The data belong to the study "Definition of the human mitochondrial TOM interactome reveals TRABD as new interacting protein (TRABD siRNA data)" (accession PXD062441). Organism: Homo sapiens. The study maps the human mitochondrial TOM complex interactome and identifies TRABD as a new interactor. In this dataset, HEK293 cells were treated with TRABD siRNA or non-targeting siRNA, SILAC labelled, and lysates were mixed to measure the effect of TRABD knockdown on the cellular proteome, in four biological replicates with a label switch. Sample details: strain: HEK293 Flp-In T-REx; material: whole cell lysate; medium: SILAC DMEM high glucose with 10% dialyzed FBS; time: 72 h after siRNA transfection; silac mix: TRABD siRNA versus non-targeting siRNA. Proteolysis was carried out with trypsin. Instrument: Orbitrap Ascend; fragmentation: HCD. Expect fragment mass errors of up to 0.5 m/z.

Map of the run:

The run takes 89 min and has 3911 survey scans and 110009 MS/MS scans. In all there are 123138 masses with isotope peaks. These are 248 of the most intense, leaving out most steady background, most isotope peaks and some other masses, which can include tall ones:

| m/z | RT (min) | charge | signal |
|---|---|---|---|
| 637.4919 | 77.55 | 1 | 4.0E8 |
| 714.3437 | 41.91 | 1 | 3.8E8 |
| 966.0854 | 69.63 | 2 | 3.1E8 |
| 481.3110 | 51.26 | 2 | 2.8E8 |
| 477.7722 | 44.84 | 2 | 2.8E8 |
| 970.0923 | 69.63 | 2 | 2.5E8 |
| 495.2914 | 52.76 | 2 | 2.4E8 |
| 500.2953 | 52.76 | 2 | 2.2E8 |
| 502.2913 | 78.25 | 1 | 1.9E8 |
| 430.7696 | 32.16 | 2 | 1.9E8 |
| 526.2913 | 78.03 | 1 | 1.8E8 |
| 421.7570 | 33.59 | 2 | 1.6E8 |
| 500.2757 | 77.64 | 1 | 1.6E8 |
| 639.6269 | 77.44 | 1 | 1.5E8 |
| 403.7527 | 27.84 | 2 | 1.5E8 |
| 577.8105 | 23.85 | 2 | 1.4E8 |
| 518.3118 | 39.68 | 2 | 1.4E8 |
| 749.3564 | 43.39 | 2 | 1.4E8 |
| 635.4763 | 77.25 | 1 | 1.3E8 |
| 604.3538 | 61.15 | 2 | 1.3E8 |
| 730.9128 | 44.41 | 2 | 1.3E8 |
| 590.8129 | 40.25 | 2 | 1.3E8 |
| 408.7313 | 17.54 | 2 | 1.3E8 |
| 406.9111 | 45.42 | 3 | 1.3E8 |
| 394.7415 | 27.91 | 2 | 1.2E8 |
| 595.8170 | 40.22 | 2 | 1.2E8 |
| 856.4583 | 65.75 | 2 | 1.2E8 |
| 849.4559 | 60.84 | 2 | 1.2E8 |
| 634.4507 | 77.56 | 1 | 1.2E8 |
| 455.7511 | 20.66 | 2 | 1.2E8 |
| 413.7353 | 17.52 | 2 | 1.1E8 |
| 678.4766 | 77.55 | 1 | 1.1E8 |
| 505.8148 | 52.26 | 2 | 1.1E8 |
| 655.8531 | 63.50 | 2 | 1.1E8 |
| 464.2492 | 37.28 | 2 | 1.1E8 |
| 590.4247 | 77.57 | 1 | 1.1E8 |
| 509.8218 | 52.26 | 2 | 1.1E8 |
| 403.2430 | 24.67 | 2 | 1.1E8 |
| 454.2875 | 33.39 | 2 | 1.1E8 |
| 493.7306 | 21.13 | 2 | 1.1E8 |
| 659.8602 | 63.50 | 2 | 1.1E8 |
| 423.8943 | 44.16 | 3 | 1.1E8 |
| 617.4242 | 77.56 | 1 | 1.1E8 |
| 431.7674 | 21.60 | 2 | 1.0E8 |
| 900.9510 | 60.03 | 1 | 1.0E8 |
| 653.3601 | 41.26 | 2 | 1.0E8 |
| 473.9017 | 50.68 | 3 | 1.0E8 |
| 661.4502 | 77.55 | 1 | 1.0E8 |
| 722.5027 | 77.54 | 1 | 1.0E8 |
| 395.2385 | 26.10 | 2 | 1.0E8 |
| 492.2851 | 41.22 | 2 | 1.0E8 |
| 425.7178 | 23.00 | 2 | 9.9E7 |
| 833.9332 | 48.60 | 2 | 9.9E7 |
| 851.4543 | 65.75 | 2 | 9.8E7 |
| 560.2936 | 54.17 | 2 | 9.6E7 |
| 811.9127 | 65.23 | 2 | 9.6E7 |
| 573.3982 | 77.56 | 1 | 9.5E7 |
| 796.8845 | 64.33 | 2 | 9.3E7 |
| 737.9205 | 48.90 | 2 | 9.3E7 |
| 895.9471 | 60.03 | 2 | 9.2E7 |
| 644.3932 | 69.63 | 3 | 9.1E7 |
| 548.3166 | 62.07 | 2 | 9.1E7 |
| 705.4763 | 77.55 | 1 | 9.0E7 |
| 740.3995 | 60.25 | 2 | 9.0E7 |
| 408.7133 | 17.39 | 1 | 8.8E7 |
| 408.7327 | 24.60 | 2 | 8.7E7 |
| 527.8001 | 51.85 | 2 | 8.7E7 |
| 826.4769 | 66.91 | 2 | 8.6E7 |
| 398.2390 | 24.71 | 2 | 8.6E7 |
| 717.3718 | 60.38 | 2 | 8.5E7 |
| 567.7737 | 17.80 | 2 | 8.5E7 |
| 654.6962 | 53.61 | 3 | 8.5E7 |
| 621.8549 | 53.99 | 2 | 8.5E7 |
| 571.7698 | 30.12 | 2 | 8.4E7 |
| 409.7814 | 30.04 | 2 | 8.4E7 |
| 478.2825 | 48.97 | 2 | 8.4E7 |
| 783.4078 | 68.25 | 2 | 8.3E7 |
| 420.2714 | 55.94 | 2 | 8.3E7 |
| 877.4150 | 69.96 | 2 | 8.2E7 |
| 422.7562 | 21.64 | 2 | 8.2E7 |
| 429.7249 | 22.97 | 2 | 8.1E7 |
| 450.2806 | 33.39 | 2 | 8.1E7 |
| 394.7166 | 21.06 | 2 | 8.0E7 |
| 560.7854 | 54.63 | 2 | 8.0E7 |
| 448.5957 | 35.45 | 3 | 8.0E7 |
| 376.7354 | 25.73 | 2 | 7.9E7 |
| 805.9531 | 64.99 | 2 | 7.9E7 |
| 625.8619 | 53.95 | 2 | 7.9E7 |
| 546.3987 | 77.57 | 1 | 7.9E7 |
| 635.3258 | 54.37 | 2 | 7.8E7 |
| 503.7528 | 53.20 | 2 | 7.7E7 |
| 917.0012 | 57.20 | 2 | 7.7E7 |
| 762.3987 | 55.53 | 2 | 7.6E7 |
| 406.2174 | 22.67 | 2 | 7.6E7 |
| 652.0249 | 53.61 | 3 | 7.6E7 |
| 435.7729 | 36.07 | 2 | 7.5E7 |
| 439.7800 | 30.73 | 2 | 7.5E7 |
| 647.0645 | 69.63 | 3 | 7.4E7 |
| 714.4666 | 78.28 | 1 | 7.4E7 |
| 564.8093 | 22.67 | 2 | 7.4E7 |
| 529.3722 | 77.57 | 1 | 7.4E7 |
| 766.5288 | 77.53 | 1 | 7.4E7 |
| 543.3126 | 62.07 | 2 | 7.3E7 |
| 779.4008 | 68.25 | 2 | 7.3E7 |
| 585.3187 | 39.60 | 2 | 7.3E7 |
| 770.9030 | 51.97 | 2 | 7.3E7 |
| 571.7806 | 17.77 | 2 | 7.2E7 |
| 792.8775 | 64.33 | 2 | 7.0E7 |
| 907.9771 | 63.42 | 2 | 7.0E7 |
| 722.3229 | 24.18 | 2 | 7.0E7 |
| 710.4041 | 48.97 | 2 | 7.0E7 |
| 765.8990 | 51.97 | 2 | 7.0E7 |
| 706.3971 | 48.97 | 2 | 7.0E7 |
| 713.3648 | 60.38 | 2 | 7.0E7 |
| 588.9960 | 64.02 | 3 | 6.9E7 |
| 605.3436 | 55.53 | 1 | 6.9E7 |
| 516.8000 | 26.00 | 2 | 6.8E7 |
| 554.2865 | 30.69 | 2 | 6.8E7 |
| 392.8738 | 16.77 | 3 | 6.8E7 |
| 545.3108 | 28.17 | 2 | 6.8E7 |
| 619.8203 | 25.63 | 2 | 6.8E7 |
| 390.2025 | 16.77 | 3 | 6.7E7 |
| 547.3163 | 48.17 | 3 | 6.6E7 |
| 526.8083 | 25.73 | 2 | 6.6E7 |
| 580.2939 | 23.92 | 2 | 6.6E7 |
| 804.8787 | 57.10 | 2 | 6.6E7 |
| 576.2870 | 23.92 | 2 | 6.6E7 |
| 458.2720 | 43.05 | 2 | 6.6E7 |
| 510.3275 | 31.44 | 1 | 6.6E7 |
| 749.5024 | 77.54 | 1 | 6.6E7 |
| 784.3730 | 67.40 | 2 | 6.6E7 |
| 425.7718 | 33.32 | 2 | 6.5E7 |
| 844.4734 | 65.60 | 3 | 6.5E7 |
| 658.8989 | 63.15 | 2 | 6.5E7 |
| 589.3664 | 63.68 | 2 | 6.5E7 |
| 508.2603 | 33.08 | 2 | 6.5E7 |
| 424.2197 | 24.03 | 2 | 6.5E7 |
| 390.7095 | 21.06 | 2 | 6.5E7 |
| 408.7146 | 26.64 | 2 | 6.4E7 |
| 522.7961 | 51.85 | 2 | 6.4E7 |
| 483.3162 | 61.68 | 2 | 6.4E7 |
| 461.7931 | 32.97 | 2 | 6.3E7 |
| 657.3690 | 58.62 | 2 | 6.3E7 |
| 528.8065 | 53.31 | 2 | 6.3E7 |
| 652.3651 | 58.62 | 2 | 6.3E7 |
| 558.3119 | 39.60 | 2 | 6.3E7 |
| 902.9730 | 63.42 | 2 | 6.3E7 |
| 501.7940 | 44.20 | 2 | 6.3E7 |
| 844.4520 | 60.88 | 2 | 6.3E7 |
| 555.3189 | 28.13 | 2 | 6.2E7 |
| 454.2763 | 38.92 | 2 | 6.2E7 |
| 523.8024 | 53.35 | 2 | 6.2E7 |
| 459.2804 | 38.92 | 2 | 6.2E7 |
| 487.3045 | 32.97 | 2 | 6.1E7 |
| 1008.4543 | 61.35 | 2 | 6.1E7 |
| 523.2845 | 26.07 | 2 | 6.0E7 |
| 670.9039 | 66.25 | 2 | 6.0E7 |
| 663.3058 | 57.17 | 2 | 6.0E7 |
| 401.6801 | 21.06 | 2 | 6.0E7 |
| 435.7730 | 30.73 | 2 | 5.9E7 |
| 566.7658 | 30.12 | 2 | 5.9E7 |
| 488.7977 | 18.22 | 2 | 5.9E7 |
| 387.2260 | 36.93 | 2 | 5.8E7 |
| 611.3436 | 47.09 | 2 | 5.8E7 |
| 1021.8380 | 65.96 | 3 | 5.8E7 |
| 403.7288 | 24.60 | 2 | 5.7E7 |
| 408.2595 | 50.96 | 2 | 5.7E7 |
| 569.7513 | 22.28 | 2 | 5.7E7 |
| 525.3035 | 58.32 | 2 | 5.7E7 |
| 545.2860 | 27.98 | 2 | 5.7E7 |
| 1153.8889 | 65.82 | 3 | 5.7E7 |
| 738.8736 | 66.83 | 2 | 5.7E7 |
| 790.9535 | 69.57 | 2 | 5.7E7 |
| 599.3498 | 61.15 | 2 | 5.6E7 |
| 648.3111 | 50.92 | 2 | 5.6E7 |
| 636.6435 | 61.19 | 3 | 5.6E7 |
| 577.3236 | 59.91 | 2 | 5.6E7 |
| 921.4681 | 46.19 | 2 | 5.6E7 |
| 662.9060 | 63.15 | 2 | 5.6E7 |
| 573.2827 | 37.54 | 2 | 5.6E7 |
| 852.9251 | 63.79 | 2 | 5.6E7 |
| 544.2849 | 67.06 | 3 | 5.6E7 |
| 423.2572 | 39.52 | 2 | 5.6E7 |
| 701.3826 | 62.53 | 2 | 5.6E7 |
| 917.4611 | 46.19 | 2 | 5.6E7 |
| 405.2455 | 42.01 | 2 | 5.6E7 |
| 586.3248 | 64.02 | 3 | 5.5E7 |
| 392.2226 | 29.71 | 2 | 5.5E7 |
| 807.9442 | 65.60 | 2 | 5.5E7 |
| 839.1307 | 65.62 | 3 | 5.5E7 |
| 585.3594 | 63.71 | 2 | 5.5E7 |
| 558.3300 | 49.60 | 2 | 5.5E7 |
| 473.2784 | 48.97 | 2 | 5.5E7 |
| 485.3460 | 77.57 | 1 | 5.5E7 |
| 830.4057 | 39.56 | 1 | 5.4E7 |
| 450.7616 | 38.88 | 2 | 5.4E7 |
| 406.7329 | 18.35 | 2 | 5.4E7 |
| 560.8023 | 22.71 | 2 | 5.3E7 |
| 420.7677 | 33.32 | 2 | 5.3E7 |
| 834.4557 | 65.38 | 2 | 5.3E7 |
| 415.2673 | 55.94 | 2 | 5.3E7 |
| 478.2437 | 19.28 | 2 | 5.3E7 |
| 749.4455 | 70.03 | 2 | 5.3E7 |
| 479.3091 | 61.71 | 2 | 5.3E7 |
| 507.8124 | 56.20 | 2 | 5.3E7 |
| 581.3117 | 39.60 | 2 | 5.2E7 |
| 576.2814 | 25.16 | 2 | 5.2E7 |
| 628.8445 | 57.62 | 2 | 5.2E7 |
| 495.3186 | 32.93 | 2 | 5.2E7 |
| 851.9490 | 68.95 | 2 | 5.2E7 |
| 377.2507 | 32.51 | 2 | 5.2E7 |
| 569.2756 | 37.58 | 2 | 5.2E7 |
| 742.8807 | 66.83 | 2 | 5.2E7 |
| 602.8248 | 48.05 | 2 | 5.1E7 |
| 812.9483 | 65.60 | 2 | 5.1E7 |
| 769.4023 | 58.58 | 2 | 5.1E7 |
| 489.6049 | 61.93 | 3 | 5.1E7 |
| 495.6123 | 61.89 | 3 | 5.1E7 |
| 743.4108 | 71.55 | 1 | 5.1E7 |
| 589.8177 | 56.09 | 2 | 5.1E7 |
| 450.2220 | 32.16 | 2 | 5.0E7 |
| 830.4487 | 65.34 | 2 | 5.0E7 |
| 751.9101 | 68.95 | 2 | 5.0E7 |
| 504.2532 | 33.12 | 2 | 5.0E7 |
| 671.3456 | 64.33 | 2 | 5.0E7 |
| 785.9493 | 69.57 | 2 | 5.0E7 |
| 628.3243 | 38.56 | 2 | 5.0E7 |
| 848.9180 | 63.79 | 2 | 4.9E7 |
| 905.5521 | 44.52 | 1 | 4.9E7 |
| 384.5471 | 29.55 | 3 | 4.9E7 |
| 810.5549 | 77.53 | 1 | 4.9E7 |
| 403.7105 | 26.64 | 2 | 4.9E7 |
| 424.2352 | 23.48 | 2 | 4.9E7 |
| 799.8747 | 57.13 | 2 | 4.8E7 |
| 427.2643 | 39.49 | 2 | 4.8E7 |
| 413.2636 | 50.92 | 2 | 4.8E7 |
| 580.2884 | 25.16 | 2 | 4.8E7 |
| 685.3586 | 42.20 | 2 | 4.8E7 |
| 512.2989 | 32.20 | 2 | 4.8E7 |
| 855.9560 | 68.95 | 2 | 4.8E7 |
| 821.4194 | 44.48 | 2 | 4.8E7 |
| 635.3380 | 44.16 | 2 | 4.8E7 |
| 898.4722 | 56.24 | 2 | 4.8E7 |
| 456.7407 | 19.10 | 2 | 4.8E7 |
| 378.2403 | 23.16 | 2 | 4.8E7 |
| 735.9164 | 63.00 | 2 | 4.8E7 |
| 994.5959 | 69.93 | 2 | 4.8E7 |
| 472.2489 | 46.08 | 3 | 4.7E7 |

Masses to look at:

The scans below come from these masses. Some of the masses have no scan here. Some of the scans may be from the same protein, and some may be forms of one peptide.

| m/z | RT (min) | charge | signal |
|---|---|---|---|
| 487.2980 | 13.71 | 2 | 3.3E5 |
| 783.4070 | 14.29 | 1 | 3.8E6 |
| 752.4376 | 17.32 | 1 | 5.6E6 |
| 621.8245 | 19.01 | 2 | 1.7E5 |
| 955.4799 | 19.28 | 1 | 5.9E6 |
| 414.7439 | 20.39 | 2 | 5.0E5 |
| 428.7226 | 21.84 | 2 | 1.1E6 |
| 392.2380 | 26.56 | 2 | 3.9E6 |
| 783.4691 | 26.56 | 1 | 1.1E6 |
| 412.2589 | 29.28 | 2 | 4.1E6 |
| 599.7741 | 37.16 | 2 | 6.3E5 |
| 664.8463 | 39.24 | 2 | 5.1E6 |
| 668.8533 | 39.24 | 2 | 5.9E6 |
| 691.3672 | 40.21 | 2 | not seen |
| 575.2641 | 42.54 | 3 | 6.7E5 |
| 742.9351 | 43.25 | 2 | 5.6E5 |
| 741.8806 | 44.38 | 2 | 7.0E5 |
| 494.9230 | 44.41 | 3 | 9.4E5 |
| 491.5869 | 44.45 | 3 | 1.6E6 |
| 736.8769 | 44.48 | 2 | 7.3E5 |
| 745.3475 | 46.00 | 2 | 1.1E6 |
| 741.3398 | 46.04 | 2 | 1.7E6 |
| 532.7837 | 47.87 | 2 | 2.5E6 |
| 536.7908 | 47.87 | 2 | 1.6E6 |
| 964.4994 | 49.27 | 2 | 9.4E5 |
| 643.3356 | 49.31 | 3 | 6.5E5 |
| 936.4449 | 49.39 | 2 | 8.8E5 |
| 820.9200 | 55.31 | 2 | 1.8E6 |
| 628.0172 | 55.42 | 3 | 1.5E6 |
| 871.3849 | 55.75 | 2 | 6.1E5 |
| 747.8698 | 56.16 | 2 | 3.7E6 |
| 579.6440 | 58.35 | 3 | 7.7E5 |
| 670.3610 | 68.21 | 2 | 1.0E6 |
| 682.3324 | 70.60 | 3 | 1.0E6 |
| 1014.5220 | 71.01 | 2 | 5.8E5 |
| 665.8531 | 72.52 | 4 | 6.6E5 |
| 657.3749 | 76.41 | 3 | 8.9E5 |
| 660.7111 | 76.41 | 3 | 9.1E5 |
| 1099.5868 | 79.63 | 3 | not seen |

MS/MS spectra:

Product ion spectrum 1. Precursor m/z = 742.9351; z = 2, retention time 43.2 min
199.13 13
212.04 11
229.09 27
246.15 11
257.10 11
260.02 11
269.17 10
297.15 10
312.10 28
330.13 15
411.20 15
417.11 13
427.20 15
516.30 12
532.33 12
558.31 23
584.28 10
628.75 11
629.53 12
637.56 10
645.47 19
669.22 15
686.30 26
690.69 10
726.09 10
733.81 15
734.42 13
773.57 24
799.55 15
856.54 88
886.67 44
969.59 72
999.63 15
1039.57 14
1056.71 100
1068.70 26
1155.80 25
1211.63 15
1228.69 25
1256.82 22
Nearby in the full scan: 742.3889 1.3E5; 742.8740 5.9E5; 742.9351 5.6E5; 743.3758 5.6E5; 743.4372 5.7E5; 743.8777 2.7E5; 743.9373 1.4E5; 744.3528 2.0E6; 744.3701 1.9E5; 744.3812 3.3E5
Matches: {"NNTVGLIQLNR[+10.0083]PK[+8.0142]": "99%"}
From: Enoyl-CoA hydratase, mitochondrial (ECHS1, P30084)
Peaks accounted for:
b2-17: 212.04
b2: 229.09
b3-18: 312.10
b3: 330.13
b4-18: 411.20
y4: 532.33
y5: 645.47
y12^2+: 686.30
prec-18^2+: 733.81
y6: 773.57
y7: 886.67
y8: 999.63
a10 or y9-17: 1039.57
y9: 1056.71
y10: 1155.80
y11: 1256.82

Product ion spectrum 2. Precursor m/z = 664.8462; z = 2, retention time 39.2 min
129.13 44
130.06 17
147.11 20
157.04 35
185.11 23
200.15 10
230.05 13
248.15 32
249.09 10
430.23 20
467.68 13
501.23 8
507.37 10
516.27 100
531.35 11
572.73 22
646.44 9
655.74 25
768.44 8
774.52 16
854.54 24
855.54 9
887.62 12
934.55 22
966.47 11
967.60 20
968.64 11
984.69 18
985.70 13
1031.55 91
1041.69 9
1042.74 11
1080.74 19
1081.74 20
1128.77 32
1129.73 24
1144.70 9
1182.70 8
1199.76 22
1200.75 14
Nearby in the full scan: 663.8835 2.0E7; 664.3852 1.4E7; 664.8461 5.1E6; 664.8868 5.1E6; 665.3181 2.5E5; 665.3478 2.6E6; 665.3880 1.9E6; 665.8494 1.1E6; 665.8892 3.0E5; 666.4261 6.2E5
Matches: {"AILPC[+57.0215]QDTPSVK": "99%"}
From: Leukotriene A-4 hydrolase (LTA4H, P09960)
Peaks accounted for:
y1-18: 129.13
y1: 147.11
a2: 157.04
b2: 185.11
y4: 430.23
y8^2+: 467.68
y9^2+: 516.27
y5: 531.35
y10^2+: 572.73
y6: 646.44
prec-18^2+: 655.74
y7: 774.52
y8: 934.55
y9: 1031.55
y10: 1144.70
b11: 1182.70

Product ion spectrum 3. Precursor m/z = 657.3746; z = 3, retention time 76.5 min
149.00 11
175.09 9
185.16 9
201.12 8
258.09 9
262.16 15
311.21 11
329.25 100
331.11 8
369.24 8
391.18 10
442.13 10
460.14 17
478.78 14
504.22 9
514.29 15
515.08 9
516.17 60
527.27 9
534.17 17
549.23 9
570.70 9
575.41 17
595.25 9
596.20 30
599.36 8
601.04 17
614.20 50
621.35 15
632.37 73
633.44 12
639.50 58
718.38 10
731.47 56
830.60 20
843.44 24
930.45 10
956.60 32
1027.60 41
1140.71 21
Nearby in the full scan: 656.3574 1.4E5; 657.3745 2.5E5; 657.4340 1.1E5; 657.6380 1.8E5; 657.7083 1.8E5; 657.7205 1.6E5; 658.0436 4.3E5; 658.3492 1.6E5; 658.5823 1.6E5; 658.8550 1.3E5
Matches: {"VPIPC[+57.0215]YLIALVVGALESR": "99%"}
From: Leukotriene A-4 hydrolase (LTA4H, P09960)
Peaks accounted for:
y1: 175.09
y2: 262.16
y3: 391.18
b8^2+: 478.78
y4: 504.22
b9^2+: 514.29
b5-18: 549.23
y5: 575.41
y12^2+: 621.35
y6: 632.37
y6 isotope: 633.44
y7: 731.47
y8: 830.60
b7: 843.44
b8: 956.60
b9: 1027.60
b10: 1140.71

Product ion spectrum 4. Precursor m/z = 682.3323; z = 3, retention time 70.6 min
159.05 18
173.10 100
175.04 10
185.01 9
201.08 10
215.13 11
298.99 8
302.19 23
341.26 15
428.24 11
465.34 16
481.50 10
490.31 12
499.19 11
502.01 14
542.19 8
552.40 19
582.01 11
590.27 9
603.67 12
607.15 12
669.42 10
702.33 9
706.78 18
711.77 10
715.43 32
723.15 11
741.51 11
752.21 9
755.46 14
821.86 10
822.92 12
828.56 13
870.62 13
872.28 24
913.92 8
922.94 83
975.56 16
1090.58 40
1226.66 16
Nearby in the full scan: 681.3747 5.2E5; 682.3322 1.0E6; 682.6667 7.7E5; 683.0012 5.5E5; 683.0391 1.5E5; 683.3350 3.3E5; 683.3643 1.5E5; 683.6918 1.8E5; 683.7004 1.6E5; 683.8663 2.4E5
Matches: {"SITTDDWK[+8.0142]DFLYSYFK[+8.0142]": "99%"}
From: Leukotriene A-4 hydrolase (LTA4H, P09960)
Peaks accounted for:
immonium W: 159.05
a2: 173.10
b2: 201.08
b3 or y2: 302.19
y3: 465.34
a5: 490.31
y4: 552.40
y13^3+: 582.01
y10^2+: 706.78
y5: 715.43
y11-18^2+: 755.46
y12^2+: 821.86
y6: 828.56
y13^2+ or b14^2+: 872.28
y14^2+: 922.94
y7: 975.56
y8: 1090.58
y9: 1226.66

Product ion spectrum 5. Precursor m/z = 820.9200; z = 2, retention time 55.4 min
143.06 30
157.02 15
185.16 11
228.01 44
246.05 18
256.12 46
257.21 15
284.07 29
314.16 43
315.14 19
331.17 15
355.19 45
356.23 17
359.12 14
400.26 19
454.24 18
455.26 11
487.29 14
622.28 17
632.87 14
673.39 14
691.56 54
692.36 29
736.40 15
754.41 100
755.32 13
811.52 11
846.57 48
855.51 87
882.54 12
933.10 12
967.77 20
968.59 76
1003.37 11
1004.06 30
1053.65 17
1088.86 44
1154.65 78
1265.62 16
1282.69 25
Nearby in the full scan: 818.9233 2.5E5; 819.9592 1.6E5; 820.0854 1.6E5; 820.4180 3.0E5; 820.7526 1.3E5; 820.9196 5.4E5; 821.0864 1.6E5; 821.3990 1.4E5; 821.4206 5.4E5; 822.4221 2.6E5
Matches: {"SSALQWLTPEQTSGK[+8.0142]": "99%"}
From: Leukotriene A-4 hydrolase (LTA4H, P09960)
Peaks accounted for:
b2-18: 157.02
b3: 246.05
a4: 331.17
b4: 359.12
y4: 400.26
b5: 487.29
y11-18^2+: 632.87
b6: 673.39
y7-18: 736.40
y7: 754.41
y7 isotope: 755.32
y8: 855.51
y9: 968.59
y10: 1154.65
y11-17: 1265.62
y11: 1282.69

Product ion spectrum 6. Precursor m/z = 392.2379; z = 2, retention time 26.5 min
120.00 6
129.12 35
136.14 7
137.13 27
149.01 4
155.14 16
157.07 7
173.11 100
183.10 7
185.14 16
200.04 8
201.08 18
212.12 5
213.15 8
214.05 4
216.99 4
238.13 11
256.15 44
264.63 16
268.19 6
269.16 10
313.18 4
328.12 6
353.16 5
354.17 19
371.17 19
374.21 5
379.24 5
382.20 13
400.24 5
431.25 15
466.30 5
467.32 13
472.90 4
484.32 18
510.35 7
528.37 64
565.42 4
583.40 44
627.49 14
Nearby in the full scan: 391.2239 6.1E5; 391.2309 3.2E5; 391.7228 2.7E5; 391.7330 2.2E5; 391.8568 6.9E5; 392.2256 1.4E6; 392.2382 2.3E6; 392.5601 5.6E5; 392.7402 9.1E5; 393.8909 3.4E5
Matches: {"SLVLDTK[+8.0142]": "99%"}
From: Leukotriene A-4 hydrolase (LTA4H, P09960)
Peaks accounted for:
y1-18: 137.13
y1: 155.14
a2: 173.11
b2-18: 183.10
b2: 201.08
y2-18: 238.13
y2: 256.15
y3-18: 353.16
y3-17: 354.17
y3: 371.17
y4-18: 466.30
y4-17: 467.32
y4: 484.32
b5-18: 510.35
b5: 528.37
y5-18: 565.42
y5: 583.40

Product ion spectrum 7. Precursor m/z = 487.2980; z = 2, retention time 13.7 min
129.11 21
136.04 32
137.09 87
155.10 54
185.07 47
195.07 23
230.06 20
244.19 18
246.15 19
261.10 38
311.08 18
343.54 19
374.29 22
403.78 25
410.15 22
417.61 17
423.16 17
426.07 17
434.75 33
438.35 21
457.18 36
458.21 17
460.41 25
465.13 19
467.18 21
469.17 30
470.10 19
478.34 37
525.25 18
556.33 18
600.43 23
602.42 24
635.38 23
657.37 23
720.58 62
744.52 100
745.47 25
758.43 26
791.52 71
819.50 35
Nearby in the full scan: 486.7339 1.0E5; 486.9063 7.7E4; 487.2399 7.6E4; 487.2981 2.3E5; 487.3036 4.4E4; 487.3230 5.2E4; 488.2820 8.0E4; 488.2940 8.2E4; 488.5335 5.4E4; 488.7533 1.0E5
Matches: {"TQAR[+10.0083]PVGVK[+8.0142]": "99%"}
From: Activator of 90 kDa heat shock protein ATPase homolog 1 (AHSA1, O95433)
Peaks accounted for:
y1-18: 137.09
y1: 155.10
b2: 230.06
y3: 311.08
y4: 410.15
b4: 467.18
prec-18^2+: 478.34
b7: 720.58
y7: 744.52
y7 isotope: 745.47
b8: 819.50

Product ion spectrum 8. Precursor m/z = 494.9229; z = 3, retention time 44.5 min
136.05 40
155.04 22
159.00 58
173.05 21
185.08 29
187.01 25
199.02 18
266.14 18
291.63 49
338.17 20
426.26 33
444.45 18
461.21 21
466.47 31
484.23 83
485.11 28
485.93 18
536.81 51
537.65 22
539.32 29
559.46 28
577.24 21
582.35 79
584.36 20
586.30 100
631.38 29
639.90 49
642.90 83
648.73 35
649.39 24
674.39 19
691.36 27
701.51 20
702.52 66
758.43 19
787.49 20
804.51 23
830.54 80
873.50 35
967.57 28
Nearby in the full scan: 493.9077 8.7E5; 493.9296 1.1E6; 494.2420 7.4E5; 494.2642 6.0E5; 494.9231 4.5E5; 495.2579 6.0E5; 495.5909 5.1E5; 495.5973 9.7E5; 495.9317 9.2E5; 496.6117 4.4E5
Matches: {"DAESIHQYLLQR[+10.0083]": "99%"}
From: Puromycin-sensitive aminopeptidase (NPEPPS, P55786)
Peaks accounted for:
immonium Y: 136.05
a2: 159.00
y1: 185.08
b2: 187.01
y3: 426.26
y7^2+: 484.23
y4: 539.32
b10-17^2+ or b10-18^2+: 577.24
y9^2+: 584.36
y10^2+: 648.73
y5: 702.52
y6: 830.54
y7: 967.57

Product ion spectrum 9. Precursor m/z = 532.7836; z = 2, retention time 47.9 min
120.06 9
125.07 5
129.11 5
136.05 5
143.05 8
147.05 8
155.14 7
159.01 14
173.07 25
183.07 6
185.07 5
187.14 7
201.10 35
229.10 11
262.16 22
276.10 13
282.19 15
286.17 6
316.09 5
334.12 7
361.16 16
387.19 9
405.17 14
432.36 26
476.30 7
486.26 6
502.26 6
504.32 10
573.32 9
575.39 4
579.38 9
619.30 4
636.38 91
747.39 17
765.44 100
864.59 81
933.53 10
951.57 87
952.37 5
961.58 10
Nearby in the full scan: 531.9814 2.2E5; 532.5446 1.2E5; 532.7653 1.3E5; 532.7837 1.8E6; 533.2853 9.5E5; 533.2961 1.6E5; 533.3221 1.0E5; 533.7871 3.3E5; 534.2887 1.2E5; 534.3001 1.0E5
Matches: {"LSVEGFAVDK": "99%"}
From: Puromycin-sensitive aminopeptidase (NPEPPS, P55786)
Peaks accounted for:
immonium F: 120.06
y1-18: 129.11
y1: 147.05
a2: 173.07
b2-18: 183.07
b2: 201.10
y2: 262.16
b3-18: 282.19
y3: 361.16
y4: 432.36
y9^2+: 476.30
b5: 486.26
y5: 579.38
y6-17: 619.30
y6: 636.38
y7-18: 747.39
y7: 765.44
y8: 864.59
y9-18: 933.53
y9: 951.57
y9 isotope: 952.37

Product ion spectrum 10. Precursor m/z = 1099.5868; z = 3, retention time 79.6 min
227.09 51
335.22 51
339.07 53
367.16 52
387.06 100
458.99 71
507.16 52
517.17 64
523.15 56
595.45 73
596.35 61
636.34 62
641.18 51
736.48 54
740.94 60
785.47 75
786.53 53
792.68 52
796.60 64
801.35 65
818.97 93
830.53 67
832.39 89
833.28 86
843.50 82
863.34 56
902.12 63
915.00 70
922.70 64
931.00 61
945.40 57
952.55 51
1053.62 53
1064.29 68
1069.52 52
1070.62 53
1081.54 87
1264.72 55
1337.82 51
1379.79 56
Matches: {"TVSSPPTSPRPGSAATVSASTSNIIPPRHQKPA": "40%"}
From: Signal recognition particle subunit SRP72 (SRP72, O76094), if the peptide is right
Peaks accounted for:
y6: 736.48
y17^2+: 902.12
y18^2+: 952.55

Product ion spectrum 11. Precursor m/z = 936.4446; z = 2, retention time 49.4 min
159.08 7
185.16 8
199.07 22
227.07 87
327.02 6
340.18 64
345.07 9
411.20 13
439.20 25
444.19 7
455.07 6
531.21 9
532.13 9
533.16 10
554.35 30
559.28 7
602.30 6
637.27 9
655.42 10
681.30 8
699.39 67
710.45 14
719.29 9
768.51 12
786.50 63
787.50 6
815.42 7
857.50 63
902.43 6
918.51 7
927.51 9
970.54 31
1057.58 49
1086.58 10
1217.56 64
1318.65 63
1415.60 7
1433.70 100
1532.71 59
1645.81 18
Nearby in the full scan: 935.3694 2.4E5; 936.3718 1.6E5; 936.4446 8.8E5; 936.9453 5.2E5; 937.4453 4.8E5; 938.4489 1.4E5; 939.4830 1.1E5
Matches: {"PEIVDTC[+57.0215]SLASPASVC[+57.0215]R[+10.0083]": "99%"}
From: Leukotriene A-4 hydrolase (LTA4H, P09960)
Peaks accounted for:
y1: 185.16
a2: 199.07
b2: 227.07
b3: 340.18
y2: 345.07
a4: 411.20
b4: 439.20
y3: 444.19
y4: 531.21
b5: 554.35
y5: 602.30
b6-18: 637.27
b6: 655.42
y6-18: 681.30
y6: 699.39
y7-18: 768.51
y7: 786.50
b7: 815.42
y8: 857.50
b8: 902.43
prec-18^2+: 927.51
y9: 970.54
y10: 1057.58
b10: 1086.58
y11: 1217.56
y12: 1318.65
y13-18: 1415.60
y13: 1433.70
y14: 1532.71
y15: 1645.81

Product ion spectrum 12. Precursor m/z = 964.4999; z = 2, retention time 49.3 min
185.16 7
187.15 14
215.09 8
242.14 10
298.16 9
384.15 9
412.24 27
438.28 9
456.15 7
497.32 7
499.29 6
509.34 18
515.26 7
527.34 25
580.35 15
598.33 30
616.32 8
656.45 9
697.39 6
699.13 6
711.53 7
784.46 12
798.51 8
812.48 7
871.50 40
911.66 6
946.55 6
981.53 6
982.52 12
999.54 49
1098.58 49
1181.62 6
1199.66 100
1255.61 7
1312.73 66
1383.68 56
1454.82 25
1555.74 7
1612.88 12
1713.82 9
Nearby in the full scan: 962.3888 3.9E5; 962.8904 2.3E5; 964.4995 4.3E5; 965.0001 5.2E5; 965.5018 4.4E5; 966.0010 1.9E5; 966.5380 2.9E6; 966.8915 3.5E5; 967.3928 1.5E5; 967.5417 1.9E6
Matches: {"TLTGTAALTVQSQEDNLR[+10.0083]": "99%"}
From: Leukotriene A-4 hydrolase (LTA4H, P09960)
Peaks accounted for:
y1: 185.16
a2: 187.15
b2: 215.09
b3-18 or y2: 298.16
y3: 412.24
y4-18: 509.34
y4 or b6-18: 527.34
b7-18: 598.33
b7: 616.32
y5: 656.45
b8-18: 711.53
y6: 784.46
b9-18: 812.48
y7: 871.50
b10-18: 911.66
y8-18: 981.53
y8-17: 982.52
y8: 999.54
y9: 1098.58
y10-18: 1181.62
y10: 1199.66
b13-17: 1255.61
y11: 1312.73
y12: 1383.68
y13: 1454.82
y14: 1555.74
y15: 1612.88
y16: 1713.82

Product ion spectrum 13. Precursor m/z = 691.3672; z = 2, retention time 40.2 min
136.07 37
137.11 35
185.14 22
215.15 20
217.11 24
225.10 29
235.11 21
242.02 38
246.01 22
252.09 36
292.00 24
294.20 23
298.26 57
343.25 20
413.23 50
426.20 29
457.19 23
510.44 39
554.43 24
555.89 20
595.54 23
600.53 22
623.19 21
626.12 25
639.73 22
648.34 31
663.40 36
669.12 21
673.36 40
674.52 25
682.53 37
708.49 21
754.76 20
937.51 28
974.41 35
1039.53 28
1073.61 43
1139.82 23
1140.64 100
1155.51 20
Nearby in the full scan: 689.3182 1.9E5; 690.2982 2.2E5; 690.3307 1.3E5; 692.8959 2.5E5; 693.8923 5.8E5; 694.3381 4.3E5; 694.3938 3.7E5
Matches: {"LQTSDELLTEPK[+8.0142]": "85%"}
From: RAD50-interacting protein 1 (RINT1, Q6NUQ1)
Peaks accounted for:
b2-17: 225.10
y2-17: 235.11
b2: 242.02
y2: 252.09
b3: 343.25
b4-17: 413.23
y5: 595.54
prec-18^2+: 682.53
y6: 708.49
y9: 1039.53
y10: 1140.64

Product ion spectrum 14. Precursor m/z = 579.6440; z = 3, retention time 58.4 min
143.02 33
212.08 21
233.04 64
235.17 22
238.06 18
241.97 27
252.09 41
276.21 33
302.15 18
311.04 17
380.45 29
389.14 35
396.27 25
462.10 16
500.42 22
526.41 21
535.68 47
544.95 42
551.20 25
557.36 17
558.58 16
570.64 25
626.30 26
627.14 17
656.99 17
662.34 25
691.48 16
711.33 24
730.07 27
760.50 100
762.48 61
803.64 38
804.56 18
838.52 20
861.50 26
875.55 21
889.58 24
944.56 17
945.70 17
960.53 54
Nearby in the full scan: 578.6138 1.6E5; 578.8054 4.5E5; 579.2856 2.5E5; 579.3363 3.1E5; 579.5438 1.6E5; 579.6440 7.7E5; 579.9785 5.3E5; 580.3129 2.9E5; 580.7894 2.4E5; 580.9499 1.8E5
Matches: {"LFQFLQAEPHNSLGK[+8.0142]": "99%"}
From: Enhancer of mRNA-decapping protein 4 (EDC4, Q6P2E9)
Peaks accounted for:
y2: 212.08
a2: 233.04
b3: 389.14
y5: 526.41
y10^2+: 544.95
y13-18^2+: 730.07
y7: 760.50
y8: 889.58
y9: 960.53

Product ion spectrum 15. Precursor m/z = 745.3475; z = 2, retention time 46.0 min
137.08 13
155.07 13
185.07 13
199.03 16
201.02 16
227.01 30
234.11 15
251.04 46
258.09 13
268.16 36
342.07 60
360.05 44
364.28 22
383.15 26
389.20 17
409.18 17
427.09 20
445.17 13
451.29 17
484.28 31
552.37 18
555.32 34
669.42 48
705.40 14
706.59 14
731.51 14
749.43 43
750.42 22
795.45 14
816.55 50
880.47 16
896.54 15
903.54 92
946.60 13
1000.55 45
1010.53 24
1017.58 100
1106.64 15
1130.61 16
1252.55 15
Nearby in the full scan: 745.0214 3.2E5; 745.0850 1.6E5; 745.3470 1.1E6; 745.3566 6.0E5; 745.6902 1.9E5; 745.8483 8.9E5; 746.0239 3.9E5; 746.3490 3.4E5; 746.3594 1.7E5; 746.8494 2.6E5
Matches: {"EDDLNSFNATDLK[+8.0142]": "99%"}
From: Leukotriene A-4 hydrolase (LTA4H, P09960)
Peaks accounted for:
y1-18: 137.08
y1: 155.07
b2-18: 227.01
y2: 268.16
b3-18: 342.07
b3: 360.05
y3: 383.15
y7^2+: 409.18
a4: 445.17
y4: 484.28
y5: 555.32
y6: 669.42
y7: 816.55
y8: 903.54
y9: 1017.58
y10: 1130.61

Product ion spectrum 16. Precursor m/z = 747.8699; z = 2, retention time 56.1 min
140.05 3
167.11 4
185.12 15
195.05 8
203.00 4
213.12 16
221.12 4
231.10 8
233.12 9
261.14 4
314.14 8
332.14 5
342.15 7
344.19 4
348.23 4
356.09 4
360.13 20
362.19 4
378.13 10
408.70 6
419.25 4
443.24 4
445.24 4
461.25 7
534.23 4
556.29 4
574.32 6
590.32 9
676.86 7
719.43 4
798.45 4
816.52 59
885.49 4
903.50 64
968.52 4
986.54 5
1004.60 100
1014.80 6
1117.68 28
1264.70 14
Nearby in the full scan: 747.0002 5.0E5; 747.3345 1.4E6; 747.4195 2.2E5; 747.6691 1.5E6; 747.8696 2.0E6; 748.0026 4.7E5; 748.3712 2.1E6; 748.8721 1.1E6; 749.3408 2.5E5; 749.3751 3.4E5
Matches: {"ETFLTSPEELYR[+10.0083]": "99%"}
From: Activator of 90 kDa heat shock protein ATPase homolog 1 (AHSA1, O95433)
Peaks accounted for:
y1-18: 167.11
y1: 185.12
a2: 203.00
b2-18: 213.12
b2: 231.10
y2: 348.23
b3-18: 360.13
b3: 378.13
y6^2+: 408.70
y3: 461.25
b5-18: 574.32
y4: 590.32
y5: 719.43
y6-18: 798.45
y6: 816.52
y7-18: 885.49
y7: 903.50
y8-18: 986.54
y8: 1004.60
y9: 1117.68
y10: 1264.70

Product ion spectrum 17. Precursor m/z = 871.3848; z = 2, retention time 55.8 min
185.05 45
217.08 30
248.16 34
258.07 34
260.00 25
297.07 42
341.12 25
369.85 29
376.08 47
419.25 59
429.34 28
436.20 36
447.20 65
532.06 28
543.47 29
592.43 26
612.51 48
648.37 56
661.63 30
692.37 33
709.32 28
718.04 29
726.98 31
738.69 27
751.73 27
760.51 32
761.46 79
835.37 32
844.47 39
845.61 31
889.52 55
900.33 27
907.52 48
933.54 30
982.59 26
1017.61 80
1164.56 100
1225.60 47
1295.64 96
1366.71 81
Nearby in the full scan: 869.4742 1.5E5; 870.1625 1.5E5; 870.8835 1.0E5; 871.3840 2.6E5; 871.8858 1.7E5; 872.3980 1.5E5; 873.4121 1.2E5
Matches: {"SC[+57.0215]QAMFQQINDSFR[+10.0083]": "99%"}
From: Enhancer of mRNA-decapping protein 4 (EDC4, Q6P2E9)
Peaks accounted for:
y1: 185.05
b2: 248.16
b3: 376.08
y3: 419.25
b4-18: 429.34
b4: 447.20
y5: 648.37
y6: 761.46
b7-18: 835.37
y7: 889.52
y8: 1017.61
y9: 1164.56
y10: 1295.64
y11: 1366.71

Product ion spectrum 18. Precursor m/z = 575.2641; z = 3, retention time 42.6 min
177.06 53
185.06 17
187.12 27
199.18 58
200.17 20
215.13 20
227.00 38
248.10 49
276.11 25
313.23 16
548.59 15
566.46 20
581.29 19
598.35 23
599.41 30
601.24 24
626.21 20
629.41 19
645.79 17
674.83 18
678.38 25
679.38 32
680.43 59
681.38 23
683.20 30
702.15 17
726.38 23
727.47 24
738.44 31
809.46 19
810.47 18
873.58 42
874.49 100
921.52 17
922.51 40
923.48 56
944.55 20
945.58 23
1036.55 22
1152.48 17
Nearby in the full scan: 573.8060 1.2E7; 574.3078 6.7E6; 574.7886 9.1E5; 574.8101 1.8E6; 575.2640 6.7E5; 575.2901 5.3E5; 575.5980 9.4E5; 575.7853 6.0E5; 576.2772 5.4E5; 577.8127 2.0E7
Matches: {"ADATNVNNWHWTER[+10.0083]": "99%"}
From: Activator of 90 kDa heat shock protein ATPase homolog 1 (AHSA1, O95433)
Peaks accounted for:
y1: 185.06
b2: 187.12
y4: 601.24
y9^2+: 626.21
y10^2+: 683.20
y5: 738.44
y8: 1152.48

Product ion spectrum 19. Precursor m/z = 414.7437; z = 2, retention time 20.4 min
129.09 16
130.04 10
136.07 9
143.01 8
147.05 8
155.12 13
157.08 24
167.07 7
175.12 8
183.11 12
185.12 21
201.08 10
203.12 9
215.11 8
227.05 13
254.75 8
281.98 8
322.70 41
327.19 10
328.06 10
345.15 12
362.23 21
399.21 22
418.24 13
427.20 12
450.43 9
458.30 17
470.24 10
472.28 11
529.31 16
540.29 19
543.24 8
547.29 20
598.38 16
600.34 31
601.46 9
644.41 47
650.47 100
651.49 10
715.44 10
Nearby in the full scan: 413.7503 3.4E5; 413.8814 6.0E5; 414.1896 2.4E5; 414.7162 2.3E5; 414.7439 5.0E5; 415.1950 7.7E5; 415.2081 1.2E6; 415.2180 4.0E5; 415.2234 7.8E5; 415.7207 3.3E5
Matches: {"IAPETAVK": "85%"}
From: Mitochondrial adenyl nucleotide antiporter SLC25A24 (SLC25A24, Q6NUK1)
Peaks accounted for:
y1-18: 129.09
y1: 147.05
a2: 157.08
b2-18: 167.07
b2: 185.12
y6^2+: 322.70
y4: 418.24
y5-18: 529.31
y5: 547.29
y6: 644.41
y7: 715.44

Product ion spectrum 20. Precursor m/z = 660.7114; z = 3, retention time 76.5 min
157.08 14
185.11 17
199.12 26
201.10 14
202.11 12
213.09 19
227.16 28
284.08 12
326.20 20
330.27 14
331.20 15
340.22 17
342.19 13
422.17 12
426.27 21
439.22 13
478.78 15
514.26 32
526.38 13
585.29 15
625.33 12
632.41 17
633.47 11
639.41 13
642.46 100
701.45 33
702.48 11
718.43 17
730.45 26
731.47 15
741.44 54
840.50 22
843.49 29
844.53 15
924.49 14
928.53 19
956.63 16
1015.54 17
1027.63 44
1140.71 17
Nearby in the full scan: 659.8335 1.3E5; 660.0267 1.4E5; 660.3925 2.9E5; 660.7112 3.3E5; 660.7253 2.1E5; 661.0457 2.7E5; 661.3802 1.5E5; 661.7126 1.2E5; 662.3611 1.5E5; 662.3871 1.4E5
Relative to scan 3, the neutral mass is about 10.01 Da heavier. Shared peaks include that scan's b7, b8, b8^2+, b9 and b10. Moved by the same mass: that scan's y1 to 185.11, y4 to 514.26, y5 to 585.29, y6 to 642.46, y7 to 741.44.
Matches: {"VPIPC[+57.0215]YLIALVVGALESR[+10.0083]": "98%"}
From: Leukotriene A-4 hydrolase (LTA4H, P09960)
Peaks accounted for:
y1: 185.11
y3^2+: 201.10
b8^2+: 478.78
y4: 514.26
y5: 585.29
y6-17: 625.33
y6: 642.46
b6: 730.45
b6 isotope: 731.47
y7: 741.44
y8: 840.50
b7: 843.49
b7 isotope: 844.53
a8: 928.53
b8: 956.63
b9: 1027.63
b10: 1140.71

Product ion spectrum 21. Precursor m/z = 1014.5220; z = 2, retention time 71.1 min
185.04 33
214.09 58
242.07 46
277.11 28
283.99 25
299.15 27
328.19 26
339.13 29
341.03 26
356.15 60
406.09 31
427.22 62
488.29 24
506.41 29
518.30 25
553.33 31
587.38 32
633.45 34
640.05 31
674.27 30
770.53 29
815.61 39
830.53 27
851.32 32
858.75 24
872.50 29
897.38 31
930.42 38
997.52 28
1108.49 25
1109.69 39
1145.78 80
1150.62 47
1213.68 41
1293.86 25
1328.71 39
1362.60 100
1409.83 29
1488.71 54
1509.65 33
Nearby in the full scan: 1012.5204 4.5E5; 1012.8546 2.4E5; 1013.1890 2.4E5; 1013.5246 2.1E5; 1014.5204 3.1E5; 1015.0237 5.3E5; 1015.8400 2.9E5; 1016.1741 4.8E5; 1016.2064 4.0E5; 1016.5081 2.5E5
Matches: {"[+57.0215]-ALNALC[+57.0215]DGLIDELNQALK": "70%"}
From: Enoyl-CoA hydratase, mitochondrial (ECHS1, P30084), if the peptide is right
Peaks accounted for:
a2: 214.09
b2: 242.07
a3: 328.19
b3-17: 339.13
b3: 356.15
b4: 427.22
y7: 815.61
b8: 872.50
y8: 930.42
y11: 1213.68
y12: 1328.71
y13: 1488.71

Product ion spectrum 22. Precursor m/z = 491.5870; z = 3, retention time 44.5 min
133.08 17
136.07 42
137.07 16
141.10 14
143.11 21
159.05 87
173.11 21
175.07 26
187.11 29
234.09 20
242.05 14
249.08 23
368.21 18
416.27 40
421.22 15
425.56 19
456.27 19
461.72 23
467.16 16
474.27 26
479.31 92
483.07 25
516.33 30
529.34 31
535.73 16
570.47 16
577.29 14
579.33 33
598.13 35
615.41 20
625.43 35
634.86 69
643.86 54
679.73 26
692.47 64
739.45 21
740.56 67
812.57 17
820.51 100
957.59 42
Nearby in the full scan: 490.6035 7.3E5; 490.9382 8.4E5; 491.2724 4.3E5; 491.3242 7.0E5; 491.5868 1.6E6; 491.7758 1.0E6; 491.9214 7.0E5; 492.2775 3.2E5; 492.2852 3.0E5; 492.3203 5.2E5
Relative to scan 8, the neutral mass is about 10.01 Da lighter. The peaks in common include that scan's b2. Shifted by that mass: scan 8's y1 to 175.07, y3 to 416.27, y4 to 529.34, y5 to 692.47, y6 to 820.51.
Matches: {"DAESIHQYLLQR": "99%"}
From: Puromycin-sensitive aminopeptidase (NPEPPS, P55786)
Peaks accounted for:
immonium Y: 136.07
a2: 159.05
y1: 175.07
b2: 187.11
y3: 416.27
y7^2+: 479.31
b5: 516.33
y4: 529.34
y8^2+: 535.73
y9-18^2+: 570.47
b10-17^2+ or b10-18^2+: 577.29
y9^2+: 579.33
y10^2+: 643.86
y11^2+: 679.73
y5: 692.47
y6: 820.51
y7: 957.59

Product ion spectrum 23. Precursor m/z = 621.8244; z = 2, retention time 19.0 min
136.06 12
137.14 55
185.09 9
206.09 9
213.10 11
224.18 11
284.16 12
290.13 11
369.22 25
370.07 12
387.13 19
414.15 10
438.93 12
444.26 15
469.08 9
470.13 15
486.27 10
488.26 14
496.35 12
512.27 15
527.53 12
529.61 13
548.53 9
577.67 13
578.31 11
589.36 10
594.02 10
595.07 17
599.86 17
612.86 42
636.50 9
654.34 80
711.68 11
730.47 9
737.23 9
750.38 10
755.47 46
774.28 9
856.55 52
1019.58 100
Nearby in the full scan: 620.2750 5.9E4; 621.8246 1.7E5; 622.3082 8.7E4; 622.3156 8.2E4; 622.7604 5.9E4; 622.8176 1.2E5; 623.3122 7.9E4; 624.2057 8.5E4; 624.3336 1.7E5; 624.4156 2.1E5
Matches: {"SK[+8.0142]YTTPSGEVR[+10.0083]": "99%"}
From: Puromycin-sensitive aminopeptidase (NPEPPS, P55786) (or a close relative)
Peaks accounted for:
immonium Y: 136.06
y1: 185.09
b2-18: 206.09
b2: 224.18
y2: 284.16
b3-18: 369.22
b3: 387.13
y4 or b4-18: 470.13
b4: 488.26
y10^2+: 578.31
b5: 589.36
prec-18^2+: 612.86
y6: 654.34
y7: 755.47
y8: 856.55
y9: 1019.58

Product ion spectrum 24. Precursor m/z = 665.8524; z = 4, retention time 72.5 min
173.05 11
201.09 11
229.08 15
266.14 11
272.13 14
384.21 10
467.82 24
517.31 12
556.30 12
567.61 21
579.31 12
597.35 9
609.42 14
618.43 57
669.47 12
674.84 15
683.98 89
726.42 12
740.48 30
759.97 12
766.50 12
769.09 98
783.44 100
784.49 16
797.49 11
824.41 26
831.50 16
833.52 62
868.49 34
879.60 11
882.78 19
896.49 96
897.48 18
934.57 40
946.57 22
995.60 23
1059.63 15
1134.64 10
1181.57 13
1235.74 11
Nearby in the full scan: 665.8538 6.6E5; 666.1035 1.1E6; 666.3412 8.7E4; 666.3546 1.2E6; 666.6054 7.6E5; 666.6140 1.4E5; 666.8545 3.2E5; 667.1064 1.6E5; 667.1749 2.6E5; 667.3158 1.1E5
Matches: not identified

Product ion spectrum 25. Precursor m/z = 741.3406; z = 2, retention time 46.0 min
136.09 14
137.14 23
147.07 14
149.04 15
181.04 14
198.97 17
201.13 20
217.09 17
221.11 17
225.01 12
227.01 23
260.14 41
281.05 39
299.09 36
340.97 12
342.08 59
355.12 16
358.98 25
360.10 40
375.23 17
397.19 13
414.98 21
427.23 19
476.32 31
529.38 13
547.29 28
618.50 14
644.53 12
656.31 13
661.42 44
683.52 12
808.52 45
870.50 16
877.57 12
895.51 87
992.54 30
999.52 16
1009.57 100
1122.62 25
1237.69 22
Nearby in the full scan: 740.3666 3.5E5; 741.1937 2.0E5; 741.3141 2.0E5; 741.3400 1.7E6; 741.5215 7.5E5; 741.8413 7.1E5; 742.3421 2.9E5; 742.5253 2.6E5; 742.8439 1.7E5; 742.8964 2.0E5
Against scan 15, the neutral mass is about 8.01 Da lighter. Shared peaks include scan 15's b3. Moved by the same mass: scan 15's y1 to 147.07, y2 to 260.14, y3 to 375.23, y4 to 476.32, y5 to 547.29.
Matches: {"EDDLNSFNATDLK": "99%"}
From: Leukotriene A-4 hydrolase (LTA4H, P09960)
Peaks accounted for:
y1: 147.07
a2: 217.09
b2-18: 227.01
y2: 260.14
b3-18: 342.08
b3: 360.10
y3: 375.23
y4: 476.32
y5-18: 529.38
y5: 547.29
b6-18: 656.31
y6: 661.42
y7: 808.52
y8-18: 877.57
y8: 895.51
y9-17: 992.54
y9: 1009.57
y10: 1122.62
y11: 1237.69

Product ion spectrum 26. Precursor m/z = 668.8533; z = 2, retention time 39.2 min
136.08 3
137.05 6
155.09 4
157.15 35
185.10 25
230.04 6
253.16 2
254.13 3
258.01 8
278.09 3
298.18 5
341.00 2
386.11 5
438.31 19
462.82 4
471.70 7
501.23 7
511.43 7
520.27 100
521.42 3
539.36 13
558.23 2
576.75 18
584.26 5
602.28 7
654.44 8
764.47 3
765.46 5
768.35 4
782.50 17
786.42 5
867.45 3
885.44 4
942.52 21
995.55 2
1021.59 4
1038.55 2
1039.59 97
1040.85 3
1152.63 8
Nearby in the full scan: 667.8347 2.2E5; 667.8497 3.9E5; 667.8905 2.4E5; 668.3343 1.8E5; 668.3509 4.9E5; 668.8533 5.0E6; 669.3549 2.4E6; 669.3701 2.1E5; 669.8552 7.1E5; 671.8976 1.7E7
Relative to scan 2, this peptide measures about 8.01 Da heavier. The peaks in common include that scan's b2. Shifted by that mass: scan 2's y1 to 155.09, y4 to 438.31, y5 to 539.36, y6 to 654.44, y7 to 782.50.
Matches: {"AILPC[+57.0215]QDTPSVK[+8.0142]": "99%"}
From: Leukotriene A-4 hydrolase (LTA4H, P09960)
Peaks accounted for:
y1: 155.09
a2: 157.15
b2: 185.10
y2: 254.13
b3: 298.18
y4: 438.31
y8-18^2+: 462.82
y8^2+: 471.70
y9-18^2+: 511.43
y9^2+: 520.27
y5: 539.36
y10^2+: 576.75
y6: 654.44
y7-18: 764.47
y7-17: 765.46
y7: 782.50
y8: 942.52
y9-18: 1021.59
y9: 1039.59
y10: 1152.63

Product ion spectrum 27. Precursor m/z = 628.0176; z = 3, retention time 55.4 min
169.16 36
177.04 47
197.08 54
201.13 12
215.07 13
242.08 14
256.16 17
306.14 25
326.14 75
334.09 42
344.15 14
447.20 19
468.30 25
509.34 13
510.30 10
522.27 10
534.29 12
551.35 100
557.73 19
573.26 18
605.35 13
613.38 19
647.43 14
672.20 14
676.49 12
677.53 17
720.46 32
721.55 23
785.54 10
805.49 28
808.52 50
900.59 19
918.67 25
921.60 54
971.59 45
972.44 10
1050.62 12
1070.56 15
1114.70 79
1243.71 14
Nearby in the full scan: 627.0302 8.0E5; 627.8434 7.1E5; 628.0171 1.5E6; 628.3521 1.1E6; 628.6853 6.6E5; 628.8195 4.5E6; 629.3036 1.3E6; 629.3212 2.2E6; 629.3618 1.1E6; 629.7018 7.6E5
Matches: {"LTEVPVEPVLTVHPESK[+8.0142]": "99%"}
From: Pinin (PNN, Q9H307)
Peaks accounted for:
b2-18: 197.08
b2: 215.07
y2: 242.08
b3-18: 326.14
b3: 344.15
y4: 468.30
y9^2+: 509.34
b5-18: 522.27
y10^2+: 557.73
y5: 605.35
y11-18^2+: 613.38
y12^2+: 672.20
y13^2+: 720.46
y7: 805.49
y8-18: 900.59
y8: 918.67
y10: 1114.70
y11: 1243.71

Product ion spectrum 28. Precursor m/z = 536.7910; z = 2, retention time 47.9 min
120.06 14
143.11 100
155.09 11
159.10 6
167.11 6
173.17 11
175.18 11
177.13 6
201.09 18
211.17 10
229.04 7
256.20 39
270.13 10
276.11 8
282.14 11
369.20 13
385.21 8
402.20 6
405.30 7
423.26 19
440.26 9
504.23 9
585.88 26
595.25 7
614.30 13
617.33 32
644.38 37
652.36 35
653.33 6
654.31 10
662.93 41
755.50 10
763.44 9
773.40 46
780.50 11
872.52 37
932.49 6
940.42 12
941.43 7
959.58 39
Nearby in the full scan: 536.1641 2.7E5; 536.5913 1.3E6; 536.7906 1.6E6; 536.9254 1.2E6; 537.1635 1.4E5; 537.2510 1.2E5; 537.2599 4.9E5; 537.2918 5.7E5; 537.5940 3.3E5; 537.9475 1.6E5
Against scan 9, this peptide measures about 8.01 Da heavier. The peaks in common include that scan's b2. Moved by the same mass: scan 9's y1 to 155.09, y2 to 270.13, y3 to 369.20, y4 to 440.26, y6 to 644.38.
Matches: {"LSVEGFAVDK[+8.0142]": "99%"}
From: Puromycin-sensitive aminopeptidase (NPEPPS, P55786)
Peaks accounted for:
immonium F: 120.06
y1: 155.09
a2: 173.17
b2: 201.09
y2: 270.13
b3-18: 282.14
y3: 369.20
y4-17: 423.26
y4: 440.26
y6: 644.38
y7: 773.40
y8: 872.52
y9: 959.58

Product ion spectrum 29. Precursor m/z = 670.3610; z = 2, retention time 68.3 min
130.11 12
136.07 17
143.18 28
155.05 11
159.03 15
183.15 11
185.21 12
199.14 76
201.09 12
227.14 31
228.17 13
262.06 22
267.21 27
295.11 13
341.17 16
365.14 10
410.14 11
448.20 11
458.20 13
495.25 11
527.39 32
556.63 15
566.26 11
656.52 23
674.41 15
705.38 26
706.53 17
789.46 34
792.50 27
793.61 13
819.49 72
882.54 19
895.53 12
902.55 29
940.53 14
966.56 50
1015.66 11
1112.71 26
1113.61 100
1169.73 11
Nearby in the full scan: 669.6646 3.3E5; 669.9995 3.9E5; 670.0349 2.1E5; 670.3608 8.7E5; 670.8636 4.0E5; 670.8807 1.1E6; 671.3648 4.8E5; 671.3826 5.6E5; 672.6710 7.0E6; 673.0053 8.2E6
Matches: {"LIFFYEWSVK[+8.0142]": "99%"}
From: Activator of 90 kDa heat shock protein ATPase homolog 1 (AHSA1, O95433)
Peaks accounted for:
immonium Y: 136.07
y1: 155.05
immonium W: 159.03
a2: 199.14
b2: 227.14
y3: 341.17
y4: 527.39
y6: 819.49
y7: 966.56
y8: 1113.61

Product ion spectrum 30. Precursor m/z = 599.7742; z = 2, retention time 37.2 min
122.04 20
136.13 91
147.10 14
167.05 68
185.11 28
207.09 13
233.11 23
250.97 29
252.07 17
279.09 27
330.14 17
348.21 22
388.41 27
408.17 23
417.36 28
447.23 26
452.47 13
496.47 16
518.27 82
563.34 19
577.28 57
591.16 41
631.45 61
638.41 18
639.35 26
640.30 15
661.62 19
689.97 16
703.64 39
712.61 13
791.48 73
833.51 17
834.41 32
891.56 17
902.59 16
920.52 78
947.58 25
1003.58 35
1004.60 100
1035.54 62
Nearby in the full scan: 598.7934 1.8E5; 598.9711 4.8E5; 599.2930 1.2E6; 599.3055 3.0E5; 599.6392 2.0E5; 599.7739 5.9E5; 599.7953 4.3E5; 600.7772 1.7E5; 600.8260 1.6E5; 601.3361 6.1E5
Matches: {"YDEC[+57.0215]LAVYR[+10.0083]": "99%"}
From: Signal recognition particle subunit SRP72 (SRP72, O76094)
Peaks accounted for:
y1-18: 167.05
y1: 185.11
b2: 279.09
y2-18: 330.14
y2: 348.21
b3: 408.17
y3: 447.23
y4: 518.27
prec-18^2+: 591.16
y5: 631.45
y6: 791.48
y7: 920.52
y8: 1035.54

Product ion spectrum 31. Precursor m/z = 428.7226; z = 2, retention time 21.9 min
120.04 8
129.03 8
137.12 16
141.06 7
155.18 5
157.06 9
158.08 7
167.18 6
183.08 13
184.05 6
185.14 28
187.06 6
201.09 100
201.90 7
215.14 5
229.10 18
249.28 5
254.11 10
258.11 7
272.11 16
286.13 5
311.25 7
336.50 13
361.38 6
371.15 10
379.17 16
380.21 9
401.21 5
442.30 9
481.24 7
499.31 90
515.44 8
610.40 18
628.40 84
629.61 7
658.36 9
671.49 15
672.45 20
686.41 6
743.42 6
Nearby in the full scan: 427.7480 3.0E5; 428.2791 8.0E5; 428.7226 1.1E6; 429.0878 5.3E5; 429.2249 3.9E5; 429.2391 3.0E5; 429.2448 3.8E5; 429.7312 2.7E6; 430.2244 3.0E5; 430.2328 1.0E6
Matches: {"DLEGAVSR[+10.0083]": "99%"}
From: Pinin (PNN, Q9H307)
Peaks accounted for:
y1-18: 167.18
y1: 185.14
a2: 201.09
b2: 229.10
y2-18: 254.11
y2: 272.11
y3: 371.15
y4: 442.30
y5-18: 481.24
y5: 499.31
y6-18: 610.40
y6: 628.40
b7: 672.45

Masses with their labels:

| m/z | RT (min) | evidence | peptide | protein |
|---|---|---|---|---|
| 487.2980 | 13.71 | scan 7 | TQAR[+10.0083]PVGVK[+8.0142] | AHSA1 |
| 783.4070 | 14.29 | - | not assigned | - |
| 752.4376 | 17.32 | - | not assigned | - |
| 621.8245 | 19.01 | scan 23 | SK[+8.0142]YTTPSGEVR[+10.0083] | NPEPPS (or a close relative) |
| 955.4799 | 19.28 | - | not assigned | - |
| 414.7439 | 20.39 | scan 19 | IAPETAVK | SLC25A24 |
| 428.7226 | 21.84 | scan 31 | DLEGAVSR[+10.0083] | PNN |
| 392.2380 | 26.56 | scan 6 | SLVLDTK[+8.0142] | LTA4H |
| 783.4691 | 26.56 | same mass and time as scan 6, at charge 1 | SLVLDTK[+8.0142] | LTA4H |
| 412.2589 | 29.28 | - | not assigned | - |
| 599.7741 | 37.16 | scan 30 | YDEC[+57.0215]LAVYR[+10.0083] | SRP72 |
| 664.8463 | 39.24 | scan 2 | AILPC[+57.0215]QDTPSVK | LTA4H |
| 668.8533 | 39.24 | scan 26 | AILPC[+57.0215]QDTPSVK[+8.0142] | LTA4H |
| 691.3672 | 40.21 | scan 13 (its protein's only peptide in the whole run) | LQTSDELLTEPK[+8.0142] | RINT1 (rests on one peptide) |
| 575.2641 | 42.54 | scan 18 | ADATNVNNWHWTER[+10.0083] | AHSA1 |
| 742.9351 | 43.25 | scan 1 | NNTVGLIQLNR[+10.0083]PK[+8.0142] | ECHS1 |
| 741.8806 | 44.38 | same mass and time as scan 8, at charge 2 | DAESIHQYLLQR[+10.0083] | NPEPPS |
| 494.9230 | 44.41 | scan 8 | DAESIHQYLLQR[+10.0083] | NPEPPS |
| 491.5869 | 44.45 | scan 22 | DAESIHQYLLQR | NPEPPS |
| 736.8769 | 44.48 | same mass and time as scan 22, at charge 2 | DAESIHQYLLQR | NPEPPS |
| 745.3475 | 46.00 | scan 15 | EDDLNSFNATDLK[+8.0142] | LTA4H |
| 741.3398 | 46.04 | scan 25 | EDDLNSFNATDLK | LTA4H |
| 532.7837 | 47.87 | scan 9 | LSVEGFAVDK | NPEPPS |
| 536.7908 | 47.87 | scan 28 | LSVEGFAVDK[+8.0142] | NPEPPS |
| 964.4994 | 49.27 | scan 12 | TLTGTAALTVQSQEDNLR[+10.0083] | LTA4H |
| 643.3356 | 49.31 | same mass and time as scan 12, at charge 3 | TLTGTAALTVQSQEDNLR[+10.0083] | LTA4H |
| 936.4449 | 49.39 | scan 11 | PEIVDTC[+57.0215]SLASPASVC[+57.0215]R[+10.0083] | LTA4H |
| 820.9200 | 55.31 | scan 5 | SSALQWLTPEQTSGK[+8.0142] | LTA4H |
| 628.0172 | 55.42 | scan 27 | LTEVPVEPVLTVHPESK[+8.0142] | PNN |
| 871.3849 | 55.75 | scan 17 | SC[+57.0215]QAMFQQINDSFR[+10.0083] | EDC4 |
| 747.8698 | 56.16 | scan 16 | ETFLTSPEELYR[+10.0083] | AHSA1 |
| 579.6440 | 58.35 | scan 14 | LFQFLQAEPHNSLGK[+8.0142] | EDC4 |
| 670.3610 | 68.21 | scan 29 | LIFFYEWSVK[+8.0142] | AHSA1 |
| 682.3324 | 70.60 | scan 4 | SITTDDWK[+8.0142]DFLYSYFK[+8.0142] | LTA4H |
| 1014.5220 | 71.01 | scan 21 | [+57.0215]-ALNALC[+57.0215]DGLIDELNQALK (uncertain) | ECHS1, if the peptide is right |
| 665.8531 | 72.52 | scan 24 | not assigned | - |
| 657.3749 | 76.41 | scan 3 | VPIPC[+57.0215]YLIALVVGALESR | LTA4H |
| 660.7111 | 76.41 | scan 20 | VPIPC[+57.0215]YLIALVVGALESR[+10.0083] | LTA4H |
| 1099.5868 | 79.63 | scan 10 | TVSSPPTSPRPGSAATVSASTSNIIPPRHQKPA (only a guess) | SRP72, if the peptide is right |

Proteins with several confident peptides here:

- Scans 2, 3, 4, 5, 6, 11, 12, 15, 20, 25 and 26: 8 peptides of Leukotriene A-4 hydrolase (LTA4H, P09960). These scans cover residues 2-18, 34-58, 113-127, 143-154, 196-213, 419-434 and 481-493 of its 611 residues.
- Scans 7, 16, 18 and 29: 4 peptides of Activator of 90 kDa heat shock protein ATPase homolog 1 (AHSA1, O95433). These scans cover residues 17-30, 77-86, 195-203 and 213-224 of its 338 residues.
- Scans 8, 9, 22, 23 and 28: 3 peptides of Puromycin-sensitive aminopeptidase (NPEPPS, P55786). These scans cover residues 162-172, 854-863 and 901-912 of its 919 residues. 1 of the peptides could also come from a close relative.
- Scans 14 and 17: 2 peptides of Enhancer of mRNA-decapping protein 4 (EDC4, Q6P2E9). These scans cover residues 1129-1142 and 1369-1383 of its 1401 residues.
- Scans 27 and 31: 2 peptides of Pinin (PNN, Q9H307). These scans cover residues 78-85 and 537-553 of its 717 residues.